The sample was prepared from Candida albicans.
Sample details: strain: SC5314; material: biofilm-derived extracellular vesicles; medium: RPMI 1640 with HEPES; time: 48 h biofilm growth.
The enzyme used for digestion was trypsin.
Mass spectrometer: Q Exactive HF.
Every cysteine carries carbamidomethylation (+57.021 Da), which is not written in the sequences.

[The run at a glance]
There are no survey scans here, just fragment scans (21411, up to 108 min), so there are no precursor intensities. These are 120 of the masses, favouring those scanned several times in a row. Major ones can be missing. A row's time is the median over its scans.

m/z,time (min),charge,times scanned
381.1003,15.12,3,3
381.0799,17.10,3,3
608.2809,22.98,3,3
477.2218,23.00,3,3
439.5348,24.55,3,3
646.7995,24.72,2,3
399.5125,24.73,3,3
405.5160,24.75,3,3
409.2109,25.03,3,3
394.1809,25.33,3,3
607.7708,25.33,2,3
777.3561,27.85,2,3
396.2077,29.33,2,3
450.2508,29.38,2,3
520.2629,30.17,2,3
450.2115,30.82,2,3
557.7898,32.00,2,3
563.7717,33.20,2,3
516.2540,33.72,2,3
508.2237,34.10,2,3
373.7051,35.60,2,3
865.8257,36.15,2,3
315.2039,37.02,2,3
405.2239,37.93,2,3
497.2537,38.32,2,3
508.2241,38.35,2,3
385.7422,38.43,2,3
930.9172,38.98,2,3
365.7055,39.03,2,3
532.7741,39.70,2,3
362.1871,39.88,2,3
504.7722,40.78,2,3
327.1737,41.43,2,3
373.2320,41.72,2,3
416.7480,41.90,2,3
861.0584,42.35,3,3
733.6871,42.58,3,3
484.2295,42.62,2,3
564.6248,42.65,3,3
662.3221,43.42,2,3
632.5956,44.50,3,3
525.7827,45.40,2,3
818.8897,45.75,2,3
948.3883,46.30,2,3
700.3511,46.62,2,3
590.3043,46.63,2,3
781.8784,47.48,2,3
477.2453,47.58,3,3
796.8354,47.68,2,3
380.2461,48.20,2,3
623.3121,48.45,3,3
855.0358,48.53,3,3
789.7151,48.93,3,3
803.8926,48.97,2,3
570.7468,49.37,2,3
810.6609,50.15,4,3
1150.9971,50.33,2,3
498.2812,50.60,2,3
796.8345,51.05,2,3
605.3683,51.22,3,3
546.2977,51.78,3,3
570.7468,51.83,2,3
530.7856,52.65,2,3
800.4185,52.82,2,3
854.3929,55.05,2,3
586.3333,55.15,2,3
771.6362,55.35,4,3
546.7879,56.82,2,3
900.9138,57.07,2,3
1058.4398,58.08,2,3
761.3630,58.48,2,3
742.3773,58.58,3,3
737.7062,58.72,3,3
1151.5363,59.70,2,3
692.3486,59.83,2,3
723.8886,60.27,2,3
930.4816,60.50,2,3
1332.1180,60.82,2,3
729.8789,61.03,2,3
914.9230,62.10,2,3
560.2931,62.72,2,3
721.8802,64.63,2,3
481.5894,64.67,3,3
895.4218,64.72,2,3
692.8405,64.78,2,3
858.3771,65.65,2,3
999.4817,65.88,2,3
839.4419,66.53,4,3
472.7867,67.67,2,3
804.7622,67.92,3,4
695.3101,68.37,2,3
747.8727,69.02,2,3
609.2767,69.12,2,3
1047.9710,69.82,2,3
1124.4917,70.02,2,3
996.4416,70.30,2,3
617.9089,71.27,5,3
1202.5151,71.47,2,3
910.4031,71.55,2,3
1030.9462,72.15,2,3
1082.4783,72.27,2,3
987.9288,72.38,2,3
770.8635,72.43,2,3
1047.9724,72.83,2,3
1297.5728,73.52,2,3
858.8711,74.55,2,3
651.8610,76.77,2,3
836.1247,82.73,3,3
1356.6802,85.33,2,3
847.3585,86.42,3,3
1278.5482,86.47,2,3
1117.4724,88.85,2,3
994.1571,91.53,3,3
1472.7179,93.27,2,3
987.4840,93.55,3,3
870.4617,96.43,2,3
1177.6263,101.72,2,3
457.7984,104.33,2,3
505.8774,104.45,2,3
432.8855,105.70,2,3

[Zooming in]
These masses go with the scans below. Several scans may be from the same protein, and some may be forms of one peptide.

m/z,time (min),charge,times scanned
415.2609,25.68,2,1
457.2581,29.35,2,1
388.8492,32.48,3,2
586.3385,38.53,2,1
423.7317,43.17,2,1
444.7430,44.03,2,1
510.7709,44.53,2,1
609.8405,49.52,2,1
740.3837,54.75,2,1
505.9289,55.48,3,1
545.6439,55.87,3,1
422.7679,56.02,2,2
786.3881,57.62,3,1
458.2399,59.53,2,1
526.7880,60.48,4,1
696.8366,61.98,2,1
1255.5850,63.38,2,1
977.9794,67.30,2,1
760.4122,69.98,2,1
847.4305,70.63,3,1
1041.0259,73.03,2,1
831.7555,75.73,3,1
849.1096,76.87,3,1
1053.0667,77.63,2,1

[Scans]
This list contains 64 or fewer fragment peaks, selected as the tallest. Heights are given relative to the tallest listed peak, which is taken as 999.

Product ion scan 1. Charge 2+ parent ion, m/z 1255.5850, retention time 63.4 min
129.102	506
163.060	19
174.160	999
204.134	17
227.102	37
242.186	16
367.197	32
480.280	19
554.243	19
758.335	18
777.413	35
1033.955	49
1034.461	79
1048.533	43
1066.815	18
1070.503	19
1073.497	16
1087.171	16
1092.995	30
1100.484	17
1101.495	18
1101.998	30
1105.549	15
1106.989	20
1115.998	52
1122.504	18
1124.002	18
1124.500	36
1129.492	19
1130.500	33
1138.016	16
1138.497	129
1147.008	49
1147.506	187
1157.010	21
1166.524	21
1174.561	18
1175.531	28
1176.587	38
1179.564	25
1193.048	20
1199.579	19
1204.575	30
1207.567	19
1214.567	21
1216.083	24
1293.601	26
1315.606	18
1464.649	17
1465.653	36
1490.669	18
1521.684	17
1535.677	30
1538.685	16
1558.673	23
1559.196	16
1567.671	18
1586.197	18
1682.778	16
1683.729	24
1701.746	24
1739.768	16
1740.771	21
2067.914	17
Best candidate: TLPEPTEGFAGDDEPSSPAELYGK selected as M+3
Confidence: very likely, 90%
Ions assigned: y1-H2O 129.102, y2 204.134, y3 367.197, y4 480.280, y7 777.413, y20^2+ 1033.955, y20^2+ isotope 1034.461, y10 1048.533, y22-H2O^2+ 1138.016, y22-NH3^2+ 1138.497, y22^2+ 1147.008, y22^2+ isotope 1147.506, y14 1464.649, y14 isotope 1465.653, y15 1535.677, y17 1739.768, y17 isotope 1740.771

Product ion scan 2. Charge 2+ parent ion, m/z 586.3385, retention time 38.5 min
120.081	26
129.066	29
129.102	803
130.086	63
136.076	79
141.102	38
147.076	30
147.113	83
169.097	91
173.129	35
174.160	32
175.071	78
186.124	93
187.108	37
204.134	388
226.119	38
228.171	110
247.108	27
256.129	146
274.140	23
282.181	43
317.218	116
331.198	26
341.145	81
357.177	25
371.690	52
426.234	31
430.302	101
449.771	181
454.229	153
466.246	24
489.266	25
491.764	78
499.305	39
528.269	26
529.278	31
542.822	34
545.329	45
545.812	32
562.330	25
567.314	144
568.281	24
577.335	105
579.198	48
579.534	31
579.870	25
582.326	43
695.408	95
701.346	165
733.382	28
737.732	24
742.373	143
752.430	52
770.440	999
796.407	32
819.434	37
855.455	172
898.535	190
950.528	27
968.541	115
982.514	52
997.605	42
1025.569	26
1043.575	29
Best candidate: SSVKPQDLIGK
Confidence: near certain, 99%
Ions assigned: y1-H2O 129.102, y1-NH3 130.086, a2 147.076, y1 147.113, b2 175.071, y2-H2O 186.124, y2-NH3 187.108, y2 204.134, PQ internal 226.119, VK internal 228.171, b3-H2O 256.129, b3 274.140, y3 317.218, PQD internal 341.145, QDL internal 357.177, b7^2+ 371.690, y4 430.302, y8^2+ 449.771, PQDL internal 454.229, y9^2+ 499.305, y10^2+ 542.822, y5 545.329, PQDLI internal 567.314, parent-H2O^2+ 577.335, b7 742.373, y7-H2O 752.430, y7 770.440, b8 855.455, y8 898.535, b9-H2O 950.528, b9 968.541, y9 997.605, b10 1025.569

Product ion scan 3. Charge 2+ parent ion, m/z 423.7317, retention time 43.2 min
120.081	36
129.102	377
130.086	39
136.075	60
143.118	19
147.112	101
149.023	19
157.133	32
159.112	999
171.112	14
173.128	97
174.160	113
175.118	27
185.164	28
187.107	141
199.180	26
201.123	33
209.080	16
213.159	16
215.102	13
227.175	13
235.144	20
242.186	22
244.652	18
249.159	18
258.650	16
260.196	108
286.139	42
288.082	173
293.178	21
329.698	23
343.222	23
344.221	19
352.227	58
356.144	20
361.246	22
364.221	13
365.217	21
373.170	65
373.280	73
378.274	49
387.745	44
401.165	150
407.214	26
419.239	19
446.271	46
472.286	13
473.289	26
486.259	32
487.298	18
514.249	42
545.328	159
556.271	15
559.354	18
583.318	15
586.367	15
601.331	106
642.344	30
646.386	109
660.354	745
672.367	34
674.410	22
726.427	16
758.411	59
Best candidate: SVDGDLLK
Confidence: very likely, 85%
Ions assigned: y1-H2O 129.102, y1-NH3 130.086, y1 147.112, a2 159.112, b2 187.107, LL-CO internal 199.180, VD internal 215.102, LL internal 227.175, y2-H2O 242.186, y2 260.196, GDL internal 286.139, DGD internal 288.082, y3 373.280, DGDL internal 401.165, y5 545.328, y6-H2O 642.344, y6 660.354

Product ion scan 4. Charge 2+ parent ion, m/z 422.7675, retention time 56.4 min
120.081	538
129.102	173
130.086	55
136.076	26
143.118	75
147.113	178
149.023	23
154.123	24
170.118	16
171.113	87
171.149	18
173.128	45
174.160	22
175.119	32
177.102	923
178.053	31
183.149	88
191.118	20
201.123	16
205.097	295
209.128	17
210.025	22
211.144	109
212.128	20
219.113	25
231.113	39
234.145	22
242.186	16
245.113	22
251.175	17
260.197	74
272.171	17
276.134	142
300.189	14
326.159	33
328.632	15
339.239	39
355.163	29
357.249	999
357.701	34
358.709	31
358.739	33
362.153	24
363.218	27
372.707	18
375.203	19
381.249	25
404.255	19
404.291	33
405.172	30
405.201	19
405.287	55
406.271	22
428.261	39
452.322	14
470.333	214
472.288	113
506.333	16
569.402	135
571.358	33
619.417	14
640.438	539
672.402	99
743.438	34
Best candidate: GFAVIPLK
Confidence: near certain, 99%
Ions assigned: immonium F 120.081, y1-H2O 129.102, y1-NH3 130.086, AV-CO internal 143.118, y1 147.113, AV internal 171.113, a2 177.102, IP-CO internal 183.149, FA-CO internal 191.118, b2 205.097, IP internal 211.144, FA internal 219.113, y2-H2O 242.186, y2 260.197, b3 276.134, y3-H2O 339.239, y3 357.249, b4 375.203, AVIP internal 381.249, y4-H2O 452.322, y4 470.333, y5 569.402, y6 640.438

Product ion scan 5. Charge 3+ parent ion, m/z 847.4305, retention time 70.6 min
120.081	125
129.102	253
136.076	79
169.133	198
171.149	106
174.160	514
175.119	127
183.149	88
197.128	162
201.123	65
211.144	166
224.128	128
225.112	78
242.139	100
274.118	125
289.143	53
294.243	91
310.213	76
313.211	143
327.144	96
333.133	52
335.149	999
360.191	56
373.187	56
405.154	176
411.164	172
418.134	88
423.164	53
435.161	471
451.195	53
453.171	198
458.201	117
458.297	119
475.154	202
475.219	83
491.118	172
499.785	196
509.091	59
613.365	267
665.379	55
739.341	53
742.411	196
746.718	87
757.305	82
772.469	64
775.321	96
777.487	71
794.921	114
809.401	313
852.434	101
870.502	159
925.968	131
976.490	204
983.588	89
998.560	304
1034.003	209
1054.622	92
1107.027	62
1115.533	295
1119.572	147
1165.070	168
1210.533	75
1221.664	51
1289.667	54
Best candidate: IPVYDTFDGSDFQALKEPIIDR selected as M+1
Confidence: near certain, 99%
Ions assigned: immonium F 120.081, immonium Y 136.076, y1 175.119, a2 183.149, b2 211.144, b3 310.213, PVY internal 360.191, PVYD internal 475.219, y5 613.365, y11^2+ 665.379, y6 742.411, y14^2+ 794.921, y21^3+ 809.401, y15^2+ 852.434, y7 870.502, y16^2+ 925.968, y17^2+ 976.490, y8 983.588, y18^2+ 1034.003, y9 1054.622, y19-NH3^2+ 1107.027, y19^2+ 1115.533, y20^2+ 1165.070, b11 1210.533

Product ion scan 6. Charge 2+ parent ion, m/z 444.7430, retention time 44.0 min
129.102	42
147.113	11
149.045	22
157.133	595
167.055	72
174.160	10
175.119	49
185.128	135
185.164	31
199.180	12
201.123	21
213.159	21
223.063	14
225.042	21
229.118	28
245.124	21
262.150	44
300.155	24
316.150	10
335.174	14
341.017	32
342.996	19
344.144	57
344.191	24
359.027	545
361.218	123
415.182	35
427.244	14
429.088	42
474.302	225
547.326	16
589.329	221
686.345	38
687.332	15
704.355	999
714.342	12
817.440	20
Best candidate: AIDDIVSR
Confidence: near certain, 99%
Ions assigned: a2 157.133, y1 175.119, b2 185.128, IV-CO internal 185.164, ID-CO internal 201.123, IV internal 213.159, ID internal 229.118, y2-NH3 245.124, y2 262.150, b3 300.155, IDD internal 344.144, y3-NH3 344.191, y3 361.218, b4 415.182, y4 474.302, y5 589.329, y6-H2O 686.345, y6-NH3 687.332, y6 704.355, y7 817.440

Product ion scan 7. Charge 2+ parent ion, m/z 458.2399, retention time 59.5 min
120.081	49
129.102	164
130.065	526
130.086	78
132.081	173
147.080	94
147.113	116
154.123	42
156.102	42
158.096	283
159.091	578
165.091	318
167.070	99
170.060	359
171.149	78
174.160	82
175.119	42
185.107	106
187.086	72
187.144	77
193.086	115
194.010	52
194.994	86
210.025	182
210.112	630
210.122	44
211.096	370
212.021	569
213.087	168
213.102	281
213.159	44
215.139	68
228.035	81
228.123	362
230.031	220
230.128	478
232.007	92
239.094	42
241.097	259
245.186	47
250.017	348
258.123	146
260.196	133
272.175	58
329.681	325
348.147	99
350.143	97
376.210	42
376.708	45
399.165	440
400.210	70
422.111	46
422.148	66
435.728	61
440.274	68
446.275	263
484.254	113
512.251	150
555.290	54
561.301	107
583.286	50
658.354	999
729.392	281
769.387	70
Best candidate: WAPDWLK
Confidence: near certain, 99%
Ions assigned: y1-H2O 129.102, y1-NH3 130.086, y1 147.113, immonium W 159.091, a2 230.128, b2 258.123, y2 260.196, y5^2+ 329.681, PDW internal 399.165, y3 446.275, PDWL internal 512.251, y4 561.301, y5 658.354, y6 729.392

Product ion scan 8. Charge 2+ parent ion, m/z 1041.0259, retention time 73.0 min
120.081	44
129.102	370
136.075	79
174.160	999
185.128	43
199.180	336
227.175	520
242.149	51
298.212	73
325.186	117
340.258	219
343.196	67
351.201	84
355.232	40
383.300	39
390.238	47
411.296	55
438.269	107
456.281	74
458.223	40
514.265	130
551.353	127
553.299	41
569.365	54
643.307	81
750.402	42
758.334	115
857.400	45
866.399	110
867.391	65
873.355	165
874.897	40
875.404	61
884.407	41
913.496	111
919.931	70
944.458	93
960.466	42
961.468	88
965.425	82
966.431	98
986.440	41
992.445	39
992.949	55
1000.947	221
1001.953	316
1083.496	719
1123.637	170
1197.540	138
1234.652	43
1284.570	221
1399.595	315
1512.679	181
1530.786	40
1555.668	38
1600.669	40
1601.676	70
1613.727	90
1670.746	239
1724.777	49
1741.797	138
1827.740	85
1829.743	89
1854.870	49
Best candidate: IILAGTLDSNPIDDEYGFK
Confidence: near certain, 99%
Ions assigned: immonium F 120.081, y1-H2O 129.102, immonium Y 136.075, LA internal 185.128, a2 199.180, b2 227.175, LAG internal 242.149, ILA internal 298.212, NPI internal 325.186, b3 340.258, LAGT internal 343.196, y3 351.201, ILAG internal 355.232, a4 383.300, b4 411.296, y4 514.265, b6-H2O 551.353, b6 569.365, y5 643.307, y6 758.334, y7 873.355, y8 986.440, y9 1083.496, y10 1197.540, y11 1284.570, y12 1399.595, y13 1512.679, y14 1613.727, y15 1670.746, y16 1741.797, y17 1854.870

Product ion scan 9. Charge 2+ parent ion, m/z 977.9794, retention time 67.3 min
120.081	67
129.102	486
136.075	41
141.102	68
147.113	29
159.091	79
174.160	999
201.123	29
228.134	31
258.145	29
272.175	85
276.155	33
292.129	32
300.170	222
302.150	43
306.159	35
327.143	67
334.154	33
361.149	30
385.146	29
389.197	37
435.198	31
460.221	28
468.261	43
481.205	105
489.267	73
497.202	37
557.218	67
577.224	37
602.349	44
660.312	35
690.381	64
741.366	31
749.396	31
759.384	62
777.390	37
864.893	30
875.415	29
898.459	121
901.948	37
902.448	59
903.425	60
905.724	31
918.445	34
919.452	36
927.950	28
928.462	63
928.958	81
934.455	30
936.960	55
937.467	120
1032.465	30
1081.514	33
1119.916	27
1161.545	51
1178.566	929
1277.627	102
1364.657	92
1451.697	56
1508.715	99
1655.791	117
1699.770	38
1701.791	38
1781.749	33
Best candidate: LWFGSSVPYSNDINVEK
Confidence: near certain, 99%
Ions assigned: immonium F 120.081, y1-H2O 129.102, immonium Y 136.075, y1 147.113, immonium W 159.091, IN internal 228.134, y2-H2O 258.145, a2 272.175, y2 276.155, FGS internal 292.129, b2 300.170, WF-CO internal 306.159, WF internal 334.154, y4 489.267, PYSND internal 577.224, y5 602.349, b6-H2O 660.312, a7 749.396, b7-H2O 759.384, b7 777.390, y8 918.445, y8 isotope 919.452, y9 1081.514, y10-NH3 1161.545, y10 1178.566, y11 1277.627, y12 1364.657, y13 1451.697, y14 1508.715, y15 1655.791

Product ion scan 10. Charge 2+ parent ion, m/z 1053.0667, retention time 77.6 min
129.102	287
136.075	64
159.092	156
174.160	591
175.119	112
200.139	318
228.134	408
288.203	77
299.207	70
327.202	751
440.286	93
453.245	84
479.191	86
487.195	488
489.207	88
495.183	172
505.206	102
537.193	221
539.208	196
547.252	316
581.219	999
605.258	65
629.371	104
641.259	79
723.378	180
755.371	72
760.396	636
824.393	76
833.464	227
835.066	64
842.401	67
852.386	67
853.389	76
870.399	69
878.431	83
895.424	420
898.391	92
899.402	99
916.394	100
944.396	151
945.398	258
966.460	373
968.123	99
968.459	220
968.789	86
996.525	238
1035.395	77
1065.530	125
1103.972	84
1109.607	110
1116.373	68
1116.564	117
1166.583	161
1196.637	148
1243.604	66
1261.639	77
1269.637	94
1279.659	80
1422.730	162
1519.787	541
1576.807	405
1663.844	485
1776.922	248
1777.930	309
Best candidate: NLVLSGPPESLYGFNLNLR selected as M+2
Confidence: near certain, 99%
Ions assigned: immonium Y 136.075, y1 175.119, a2 200.139, b2 228.134, y2 288.203, a3 299.207, b3 327.202, b4 440.286, y5 629.371, y13^2+ 760.396, y7 833.464, y8 996.525, y9 1109.607, y10 1196.637, y12 1422.730, y13 1519.787, y14 1576.807, y15 1663.844, y16 1776.922, y16 isotope 1777.930

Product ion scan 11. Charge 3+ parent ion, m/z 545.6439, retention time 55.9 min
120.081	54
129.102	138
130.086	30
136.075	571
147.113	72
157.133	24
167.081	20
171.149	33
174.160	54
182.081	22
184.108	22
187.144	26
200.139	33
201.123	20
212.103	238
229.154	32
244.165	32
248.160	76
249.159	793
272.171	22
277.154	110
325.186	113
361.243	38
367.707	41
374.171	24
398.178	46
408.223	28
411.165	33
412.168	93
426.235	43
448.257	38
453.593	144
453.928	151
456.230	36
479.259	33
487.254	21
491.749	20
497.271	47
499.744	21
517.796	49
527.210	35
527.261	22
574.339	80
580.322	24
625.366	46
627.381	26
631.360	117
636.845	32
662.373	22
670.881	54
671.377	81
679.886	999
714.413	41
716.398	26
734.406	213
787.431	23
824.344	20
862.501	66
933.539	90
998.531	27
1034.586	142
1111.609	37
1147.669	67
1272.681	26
Best candidate: YIPNLTAKPFELTK
Confidence: near certain, 99%
Ions assigned: immonium F 120.081, y1-H2O 129.102, y1-NH3 130.086, immonium Y 136.075, y1 147.113, PN-CO internal 184.108, AK internal 200.139, PN internal 212.103, y2 248.160, a2 249.159, b2 277.154, IPN internal 325.186, y3 361.243, y6^2+ 367.707, PFE internal 374.171, PNLT internal 426.235, y12^3+ 453.593, y12^3+ isotope 453.928, PFEL internal 487.254, PNLTA internal 497.271, y9^2+ 517.796, y10^2+ 574.339, PNLTAK internal 625.366, y11^2+ 631.360, y12-H2O^2+ 670.881, y12-NH3^2+ 671.377, y12^2+ 679.886, y6-H2O 716.398, y6 734.406, y7 862.501, y8 933.539, y9 1034.586, y10 1147.669

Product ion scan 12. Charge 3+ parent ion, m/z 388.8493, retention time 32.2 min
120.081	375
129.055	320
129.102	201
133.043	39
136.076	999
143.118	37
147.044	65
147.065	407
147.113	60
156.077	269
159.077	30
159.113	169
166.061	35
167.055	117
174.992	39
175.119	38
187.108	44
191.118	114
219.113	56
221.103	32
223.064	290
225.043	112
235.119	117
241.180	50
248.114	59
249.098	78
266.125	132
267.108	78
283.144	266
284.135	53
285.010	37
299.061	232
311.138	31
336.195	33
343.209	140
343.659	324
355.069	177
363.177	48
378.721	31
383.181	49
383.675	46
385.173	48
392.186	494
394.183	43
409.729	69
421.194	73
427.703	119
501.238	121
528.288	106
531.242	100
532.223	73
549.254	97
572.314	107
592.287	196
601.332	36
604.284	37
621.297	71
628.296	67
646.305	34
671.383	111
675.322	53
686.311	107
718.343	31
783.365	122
Best candidate: CDAFVDRPGK
Confidence: long shot, 35%
Ions assigned: immonium F 120.081, y1-H2O 129.102, a1 133.043, y1 147.113, y2-NH3 187.108, y6^2+ 336.195, parent-NH3^3+ 383.181, y7^2+ 409.729, y5 572.314, y6 671.383

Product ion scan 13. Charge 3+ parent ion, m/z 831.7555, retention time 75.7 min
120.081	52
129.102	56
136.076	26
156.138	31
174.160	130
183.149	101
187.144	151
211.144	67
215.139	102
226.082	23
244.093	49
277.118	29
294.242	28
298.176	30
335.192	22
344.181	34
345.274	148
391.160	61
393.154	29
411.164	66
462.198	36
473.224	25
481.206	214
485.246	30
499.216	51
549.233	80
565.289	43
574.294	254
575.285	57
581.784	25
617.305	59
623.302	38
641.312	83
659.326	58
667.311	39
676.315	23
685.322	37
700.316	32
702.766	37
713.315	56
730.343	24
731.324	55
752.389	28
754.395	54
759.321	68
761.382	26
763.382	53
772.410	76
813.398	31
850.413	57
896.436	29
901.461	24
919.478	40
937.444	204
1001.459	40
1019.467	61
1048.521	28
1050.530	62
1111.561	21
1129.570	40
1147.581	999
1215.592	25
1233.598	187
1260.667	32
Best candidate: TIEESVIFENAIPLSSGEELTSK
Confidence: near certain, 99%
Ions assigned: immonium F 120.081, y1-H2O 129.102, IP-CO internal 183.149, a2 187.144, IP internal 211.144, b2 215.139, EN-H2O internal 226.082, EN internal 244.093, FE internal 277.118, PLS internal 298.176, y3 335.192, b3 344.181, FEN internal 391.160, FENA internal 462.198, b4 473.224, y11-H2O^2+ 565.289, y11^2+ 574.294, b6-H2O 641.312, b6 659.326, b7-H2O 754.395, y7 763.382, b7 772.410, y8 850.413, b8-H2O 901.461, b8 919.478, y9 937.444, b9 1048.521, y10 1050.530, y11-H2O 1129.570, y11 1147.581, b11-H2O 1215.592, b11 1233.598, y12 1260.667

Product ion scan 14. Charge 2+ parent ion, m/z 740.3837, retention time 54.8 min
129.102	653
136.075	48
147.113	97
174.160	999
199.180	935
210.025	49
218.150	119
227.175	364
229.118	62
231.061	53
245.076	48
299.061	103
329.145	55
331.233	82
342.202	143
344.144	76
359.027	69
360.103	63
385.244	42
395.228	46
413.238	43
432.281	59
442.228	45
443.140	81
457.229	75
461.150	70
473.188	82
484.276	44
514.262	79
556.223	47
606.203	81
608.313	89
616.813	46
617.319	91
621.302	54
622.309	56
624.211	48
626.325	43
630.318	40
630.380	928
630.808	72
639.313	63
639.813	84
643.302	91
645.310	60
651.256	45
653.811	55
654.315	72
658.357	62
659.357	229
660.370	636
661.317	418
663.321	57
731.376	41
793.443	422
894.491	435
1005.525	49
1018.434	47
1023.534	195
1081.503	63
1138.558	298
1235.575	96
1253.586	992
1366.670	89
Best candidate: LLDDETYPTTIAK
Confidence: near certain, 99%
Ions assigned: y1-H2O 129.102, immonium Y 136.075, y1 147.113, a2 199.180, y2 218.150, b2 227.175, LD internal 229.118, DD internal 231.061, DE internal 245.076, y3 331.233, b3 342.202, LDD internal 344.144, DDE internal 360.103, PTTI internal 413.238, y4 432.281, b4 457.229, DDET internal 461.150, LDDE internal 473.188, PTTIA internal 484.276, y6 630.380, parent-H2O^2+ 731.376, y7 793.443, y8 894.491, y9-H2O 1005.525, y9 1023.534, y10 1138.558, y11-H2O 1235.575, y11 1253.586, y12 1366.670

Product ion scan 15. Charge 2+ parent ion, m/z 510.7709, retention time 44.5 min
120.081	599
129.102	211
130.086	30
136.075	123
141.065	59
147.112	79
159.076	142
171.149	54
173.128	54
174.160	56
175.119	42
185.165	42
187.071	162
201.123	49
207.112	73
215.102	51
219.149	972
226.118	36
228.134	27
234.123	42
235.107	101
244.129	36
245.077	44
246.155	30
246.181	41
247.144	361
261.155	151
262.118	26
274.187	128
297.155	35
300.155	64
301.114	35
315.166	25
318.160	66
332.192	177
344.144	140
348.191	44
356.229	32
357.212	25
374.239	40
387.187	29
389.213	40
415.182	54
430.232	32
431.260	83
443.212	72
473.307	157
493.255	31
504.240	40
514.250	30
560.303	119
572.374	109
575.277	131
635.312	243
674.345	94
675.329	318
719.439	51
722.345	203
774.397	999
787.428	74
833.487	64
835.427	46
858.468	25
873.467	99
Best candidate: FVVDEVANK
Confidence: near certain, 99%
Ions assigned: immonium F 120.081, y1-H2O 129.102, y1-NH3 130.086, y1 147.112, VD internal 215.102, a2 219.149, y2-NH3 244.129, DE internal 245.077, b2 247.144, y2 261.155, EVA internal 300.155, y3-NH3 315.166, y3 332.192, VDE internal 344.144, DEVA internal 415.182, y4 431.260, VVDE internal 443.212, y5 560.303, y6 675.329, y7 774.397, y8 873.467

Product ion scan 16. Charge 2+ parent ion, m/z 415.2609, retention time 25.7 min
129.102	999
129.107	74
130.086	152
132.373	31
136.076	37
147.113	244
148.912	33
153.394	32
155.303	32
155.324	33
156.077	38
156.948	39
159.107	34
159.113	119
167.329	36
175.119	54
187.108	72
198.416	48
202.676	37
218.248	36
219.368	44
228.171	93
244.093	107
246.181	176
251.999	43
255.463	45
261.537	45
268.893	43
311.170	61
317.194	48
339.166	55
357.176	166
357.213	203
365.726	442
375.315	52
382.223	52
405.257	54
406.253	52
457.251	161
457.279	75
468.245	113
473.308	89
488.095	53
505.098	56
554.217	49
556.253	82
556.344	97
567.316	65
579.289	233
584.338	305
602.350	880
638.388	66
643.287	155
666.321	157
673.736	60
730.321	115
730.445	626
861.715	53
Best candidate: VKENIVK
Confidence: likely, 75%
Ions assigned: y1-H2O 129.102, y1-NH3 130.086, y1 147.113, b2 228.171, EN internal 244.093, y2 246.181, ENI-H2O internal 339.166, ENI internal 357.176, b3 357.213, y6^2+ 365.726, parent-H2O^2+ 406.253, y4 473.308, a5 556.344, b5-NH3 567.316, b5 584.338, y5 602.350, y6 730.445

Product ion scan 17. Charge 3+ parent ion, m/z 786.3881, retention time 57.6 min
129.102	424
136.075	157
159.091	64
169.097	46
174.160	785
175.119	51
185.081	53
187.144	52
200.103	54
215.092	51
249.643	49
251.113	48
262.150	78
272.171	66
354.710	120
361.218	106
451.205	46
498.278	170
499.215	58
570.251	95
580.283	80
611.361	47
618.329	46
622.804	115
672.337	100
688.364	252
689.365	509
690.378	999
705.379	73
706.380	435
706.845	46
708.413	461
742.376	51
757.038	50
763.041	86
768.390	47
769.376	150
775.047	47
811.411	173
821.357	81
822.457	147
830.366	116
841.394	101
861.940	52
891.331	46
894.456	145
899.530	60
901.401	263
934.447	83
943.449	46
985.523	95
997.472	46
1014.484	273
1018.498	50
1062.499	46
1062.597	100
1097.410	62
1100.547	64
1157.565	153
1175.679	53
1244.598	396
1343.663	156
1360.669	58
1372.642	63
Best candidate: APGTNEPYAIVSGDYNPIHVSR
Confidence: near certain, 99%
Ions assigned: immonium Y 136.075, b2 169.097, y1 175.119, y4^2+ 249.643, y2 262.150, y6^2+ 354.710, y3 361.218, y4 498.278, PGTNE internal 499.215, b6 570.251, y5 611.361, y11^2+ 622.804, y12^2+ 672.337, y6 708.413, y7 822.457, b8 830.366, y16^2+ 894.456, b9 901.401, y8 985.523, b10 1014.484, y9 1100.547, y10 1157.565, y11 1244.598, y12 1343.663, b14 1372.642

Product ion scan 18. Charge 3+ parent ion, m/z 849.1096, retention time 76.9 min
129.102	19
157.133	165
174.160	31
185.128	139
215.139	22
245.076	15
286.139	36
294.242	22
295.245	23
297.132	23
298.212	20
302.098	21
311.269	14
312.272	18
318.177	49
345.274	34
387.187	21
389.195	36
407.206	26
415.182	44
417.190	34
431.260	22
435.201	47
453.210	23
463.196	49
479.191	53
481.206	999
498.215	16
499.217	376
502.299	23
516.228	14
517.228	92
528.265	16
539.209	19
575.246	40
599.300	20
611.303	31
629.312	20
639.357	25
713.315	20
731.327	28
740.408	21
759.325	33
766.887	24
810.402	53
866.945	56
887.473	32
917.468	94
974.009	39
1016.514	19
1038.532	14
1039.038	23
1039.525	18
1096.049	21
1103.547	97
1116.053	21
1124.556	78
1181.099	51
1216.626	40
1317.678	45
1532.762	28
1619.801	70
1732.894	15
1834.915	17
Best candidate: AILGDEITISSQTISEFTHAIGNK
Confidence: near certain, 99%
Ions assigned: y1-H2O 129.102, a2 157.133, b2 185.128, LGD internal 286.139, b3 298.212, GDE internal 302.098, y3 318.177, LGDE internal 415.182, y4 431.260, y5 502.299, b6 599.300, y6 639.357, y7 740.408, y14^2+ 766.887, y15^2+ 810.402, y16^2+ 866.945, y8 887.473, y17^2+ 917.468, y18^2+ 974.009, y9 1016.514, y19^2+ 1038.532, y19^2+ isotope 1039.038, y20^2+ 1096.049, y10 1103.547, y21-NH3^2+ 1116.053, y21^2+ 1124.556, y22^2+ 1181.099, y11 1216.626, y12 1317.678, y14 1532.762, y15 1619.801, y16 1732.894

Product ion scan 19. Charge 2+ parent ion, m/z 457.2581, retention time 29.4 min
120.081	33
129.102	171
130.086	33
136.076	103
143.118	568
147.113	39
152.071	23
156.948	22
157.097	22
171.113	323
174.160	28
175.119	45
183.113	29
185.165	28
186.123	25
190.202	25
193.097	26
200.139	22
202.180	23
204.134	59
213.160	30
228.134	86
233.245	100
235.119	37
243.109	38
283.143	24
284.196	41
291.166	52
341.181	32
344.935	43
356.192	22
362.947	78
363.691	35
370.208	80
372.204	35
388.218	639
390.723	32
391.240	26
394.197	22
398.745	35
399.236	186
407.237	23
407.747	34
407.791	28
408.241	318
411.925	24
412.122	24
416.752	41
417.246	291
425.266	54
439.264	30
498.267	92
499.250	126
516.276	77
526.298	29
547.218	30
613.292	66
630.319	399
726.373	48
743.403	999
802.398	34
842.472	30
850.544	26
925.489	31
Best candidate: AVLNQPSGK
Confidence: near certain, 99%
Ions assigned: y1-H2O 129.102, y1-NH3 130.086, a2 143.118, y1 147.113, b2 171.113, VL-CO internal 185.165, y2-H2O 186.123, LN-CO internal 200.139, y2 204.134, VL internal 213.160, LN internal 228.134, NQ internal 243.109, b3 284.196, y3 291.166, LNQ internal 356.192, y7-NH3^2+ 363.691, y4-H2O 370.208, y7^2+ 372.204, y4 388.218, y5-H2O 498.267, y5-NH3 499.250, y5 516.276, b5 526.298, y6-NH3 613.292, y6 630.319, y7-NH3 726.373, y7 743.403, y8 842.472

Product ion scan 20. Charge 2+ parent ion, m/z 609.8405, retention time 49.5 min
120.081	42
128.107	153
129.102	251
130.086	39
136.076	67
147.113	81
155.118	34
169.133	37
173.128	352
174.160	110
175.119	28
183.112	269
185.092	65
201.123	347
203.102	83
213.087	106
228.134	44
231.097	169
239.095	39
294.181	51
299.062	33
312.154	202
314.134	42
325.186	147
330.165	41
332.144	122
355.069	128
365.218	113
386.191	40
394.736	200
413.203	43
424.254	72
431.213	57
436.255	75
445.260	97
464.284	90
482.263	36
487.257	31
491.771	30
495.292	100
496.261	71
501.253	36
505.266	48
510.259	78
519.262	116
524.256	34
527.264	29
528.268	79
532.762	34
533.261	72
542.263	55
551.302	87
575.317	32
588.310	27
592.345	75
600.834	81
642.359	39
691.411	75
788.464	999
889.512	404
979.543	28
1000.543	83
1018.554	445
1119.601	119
Best candidate: VTETPVQVAFK
Confidence: near certain, 99%
Ions assigned: immonium F 120.081, y1-H2O 129.102, y1-NH3 130.086, y1 147.113, a2 173.128, b2-H2O 183.112, b2 201.123, TE-CO internal 203.102, TE-H2O internal 213.087, VQ internal 228.134, TE internal 231.097, y2 294.181, b3-H2O 312.154, TET-H2O internal 314.134, PVQ internal 325.186, b3 330.165, TET internal 332.144, y3 365.218, y7^2+ 394.736, b4-H2O 413.203, PVQV internal 424.254, b4 431.213, y8-H2O^2+ 436.255, y8^2+ 445.260, y4 464.284, PVQVA internal 495.292, b5-H2O 510.259, b5 528.268, y10-H2O^2+ 551.302, y5-NH3 575.317, y5 592.345, parent-H2O^2+ 600.834, PVQVAF internal 642.359, y6 691.411, y7 788.464, y8 889.512, y9-H2O 1000.543, y9 1018.554, y10 1119.601

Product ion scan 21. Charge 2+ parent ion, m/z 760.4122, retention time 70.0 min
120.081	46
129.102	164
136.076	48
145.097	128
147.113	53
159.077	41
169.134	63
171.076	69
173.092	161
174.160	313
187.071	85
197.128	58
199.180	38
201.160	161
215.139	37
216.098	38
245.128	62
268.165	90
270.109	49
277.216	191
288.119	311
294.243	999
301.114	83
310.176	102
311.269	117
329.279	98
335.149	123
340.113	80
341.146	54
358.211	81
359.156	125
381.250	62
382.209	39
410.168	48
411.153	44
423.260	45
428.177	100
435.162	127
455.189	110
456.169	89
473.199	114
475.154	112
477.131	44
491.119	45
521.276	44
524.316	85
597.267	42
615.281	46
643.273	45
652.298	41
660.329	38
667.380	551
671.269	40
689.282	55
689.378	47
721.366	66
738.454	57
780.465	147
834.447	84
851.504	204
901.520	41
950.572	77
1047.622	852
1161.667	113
Best candidate: TADANPVALPFLYK
Confidence: near certain, 99%
Ions assigned: immonium F 120.081, y1-H2O 129.102, immonium Y 136.076, a2 145.097, y1 147.113, AD-CO internal 159.077, PV-CO internal 169.134, b2 173.092, AD internal 187.071, PV internal 197.128, PF internal 245.128, PVA internal 268.165, b3-H2O 270.109, b3 288.119, DAN internal 301.114, y2 310.176, b4-H2O 341.146, LPF internal 358.211, b4 359.156, PVAL internal 381.250, ANPV internal 382.209, y3 423.260, b5-H2O 455.189, b5-NH3 456.169, b5 473.199, PFLY internal 521.276, y9^2+ 524.316, b7-NH3 652.298, y5 667.380, y6 780.465, y7 851.504, y8 950.572, y9 1047.622, y10 1161.667

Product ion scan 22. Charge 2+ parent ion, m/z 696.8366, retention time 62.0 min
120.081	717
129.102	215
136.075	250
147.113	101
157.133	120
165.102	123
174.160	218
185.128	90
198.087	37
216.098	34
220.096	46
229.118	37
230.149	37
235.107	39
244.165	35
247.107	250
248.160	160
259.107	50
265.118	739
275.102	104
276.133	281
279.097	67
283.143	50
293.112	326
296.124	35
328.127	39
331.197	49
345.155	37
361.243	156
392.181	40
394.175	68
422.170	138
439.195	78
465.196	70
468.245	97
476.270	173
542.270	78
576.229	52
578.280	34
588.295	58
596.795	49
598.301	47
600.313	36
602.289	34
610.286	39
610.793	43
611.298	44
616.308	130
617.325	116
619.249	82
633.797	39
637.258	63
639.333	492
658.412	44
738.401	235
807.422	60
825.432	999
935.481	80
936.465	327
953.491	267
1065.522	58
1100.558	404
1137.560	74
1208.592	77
Best candidate: EYFQSVYDLTK
Confidence: near certain, 99%
Ions assigned: immonium F 120.081, y1-H2O 129.102, immonium Y 136.075, y1 147.113, QS-H2O internal 198.087, QS internal 216.098, DL internal 229.118, y2-H2O 230.149, y2 248.160, a2 265.118, b2-H2O 275.102, FQ internal 276.133, YD internal 279.097, b2 293.112, y3 361.243, YDL internal 392.181, b3-H2O 422.170, YFQ internal 439.195, SVYD internal 465.196, y8-H2O^2+ 468.245, y4 476.270, y9-NH3^2+ 542.270, b5-H2O 637.258, y5 639.333, y6 738.401, y7-H2O 807.422, y7 825.432, y8-H2O 935.481, y8-NH3 936.465, y8 953.491, y9 1100.558

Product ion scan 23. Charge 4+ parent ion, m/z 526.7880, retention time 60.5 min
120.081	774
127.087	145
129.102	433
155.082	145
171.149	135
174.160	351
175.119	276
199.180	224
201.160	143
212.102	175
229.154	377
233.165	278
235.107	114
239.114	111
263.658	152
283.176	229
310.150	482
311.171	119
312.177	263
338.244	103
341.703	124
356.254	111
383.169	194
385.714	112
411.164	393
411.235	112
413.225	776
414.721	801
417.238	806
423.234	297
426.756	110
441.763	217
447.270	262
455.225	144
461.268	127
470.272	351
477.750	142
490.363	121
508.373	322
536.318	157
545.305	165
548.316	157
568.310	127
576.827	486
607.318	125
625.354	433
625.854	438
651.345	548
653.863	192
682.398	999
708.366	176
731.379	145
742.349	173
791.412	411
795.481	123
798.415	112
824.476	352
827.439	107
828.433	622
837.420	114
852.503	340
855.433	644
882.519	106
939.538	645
Best candidate: ATHILDFGPGGVSGLGVLTHR
Confidence: near certain, 99%
Ions assigned: immonium F 120.081, b2-H2O 155.082, y1 175.119, GPG internal 212.102, TH internal 239.114, y4^2+ 263.658, b3 310.150, PGGV internal 311.171, y2 312.177, y6^2+ 341.703, y3 413.225, y13^3+ 417.238, b4 423.234, y8^2+ 426.756, PGGVSG internal 455.225, y9-H2O^2+ 461.268, y9^2+ 470.272, b5 536.318, y11^2+ 548.316, y12-NH3^2+ 568.310, y12^2+ 576.827, y13^2+ 625.354, y13^2+ isotope 625.854, b6 651.345, y14^2+ 653.863, y6 682.398, b16-H2O^2+ 731.379, y7 795.481, b7 798.415, a8 827.439, b8-H2O 837.420, y8 852.503, b8 855.433, y9 939.538

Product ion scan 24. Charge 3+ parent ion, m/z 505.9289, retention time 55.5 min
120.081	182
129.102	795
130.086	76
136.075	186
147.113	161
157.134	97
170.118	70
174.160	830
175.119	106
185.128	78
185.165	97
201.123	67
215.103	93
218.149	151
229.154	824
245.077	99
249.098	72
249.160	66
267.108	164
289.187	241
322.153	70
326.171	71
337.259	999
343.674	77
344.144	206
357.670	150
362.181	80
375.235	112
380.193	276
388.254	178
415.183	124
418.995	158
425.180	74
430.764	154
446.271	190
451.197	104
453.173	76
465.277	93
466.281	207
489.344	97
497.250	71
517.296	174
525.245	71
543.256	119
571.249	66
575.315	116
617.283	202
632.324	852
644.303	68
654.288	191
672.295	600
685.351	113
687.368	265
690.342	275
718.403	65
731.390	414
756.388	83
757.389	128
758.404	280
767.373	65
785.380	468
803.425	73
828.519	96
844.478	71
Best candidate: EHLYEIVDEVAAK
Confidence: near certain, 99%
Ions assigned: y1-H2O 129.102, y1-NH3 130.086, immonium Y 136.075, y1 147.113, y2-NH3 201.123, y2 218.149, b2-H2O 249.098, b2 267.108, y3 289.187, VDE internal 344.144, b3-H2O 362.181, b3 380.193, y4 388.254, DEVA internal 415.183, y5 517.296, b4-H2O 525.245, b4 543.256, y6 632.324, a5 644.303, b5-H2O 654.288, b5 672.295, y12-NH3^2+ 685.351, y7 731.390, a6 757.389, b6-H2O 767.373, b6 785.380, y8 844.478

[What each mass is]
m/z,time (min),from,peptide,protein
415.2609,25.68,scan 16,VKENIVK (uncertain),"FAS1, if the peptide is right"
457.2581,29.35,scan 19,AVLNQPSGK,FAS1
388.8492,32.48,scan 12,CDAFVDRPGK (only a guess),"FAS1, if the peptide is right"
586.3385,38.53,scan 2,SSVKPQDLIGK,FAS1
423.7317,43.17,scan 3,SVDGDLLK,FAS1
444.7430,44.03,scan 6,AIDDIVSR,FAS1
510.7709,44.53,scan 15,FVVDEVANK,FAS1
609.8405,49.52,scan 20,VTETPVQVAFK,FAS1
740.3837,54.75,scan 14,LLDDETYPTTIAK,FAS1
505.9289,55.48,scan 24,EHLYEIVDEVAAK,FAS1
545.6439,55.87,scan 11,YIPNLTAKPFELTK,FAS1
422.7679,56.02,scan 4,GFAVIPLK,FAS1
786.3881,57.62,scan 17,APGTNEPYAIVSGDYNPIHVSR,FAS1
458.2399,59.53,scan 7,WAPDWLK,FAS1
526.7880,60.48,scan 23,ATHILDFGPGGVSGLGVLTHR,FAS1
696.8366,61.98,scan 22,EYFQSVYDLTK,FAS1
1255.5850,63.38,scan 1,TLPEPTEGFAGDDEPSSPAELYGK selected as M+3,FAS1
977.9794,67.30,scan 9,LWFGSSVPYSNDINVEK,FAS1
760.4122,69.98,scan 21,TADANPVALPFLYK,a variant or close relative of FAS1
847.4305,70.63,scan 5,IPVYDTFDGSDFQALKEPIIDR selected as M+1,FAS1
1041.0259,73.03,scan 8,IILAGTLDSNPIDDEYGFK,FAS1
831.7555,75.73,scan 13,TIEESVIFENAIPLSSGEELTSK,FAS1
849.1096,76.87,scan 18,AILGDEITISSQTISEFTHAIGNK,FAS1
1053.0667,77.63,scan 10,NLVLSGPPESLYGFNLNLR selected as M+2,FAS1

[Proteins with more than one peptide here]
- Scans 1, 2, 3, 4, 5, 6, 7, 8, 9, 10, 11, 13, 14, 15, 17, 18, 19, 20, 21, 22, 23 and 24: 22 peptides of Fatty acid synthase subunit beta (FAS1, P34731) or of its close relatives. Scans 12 and 16 may belong here too.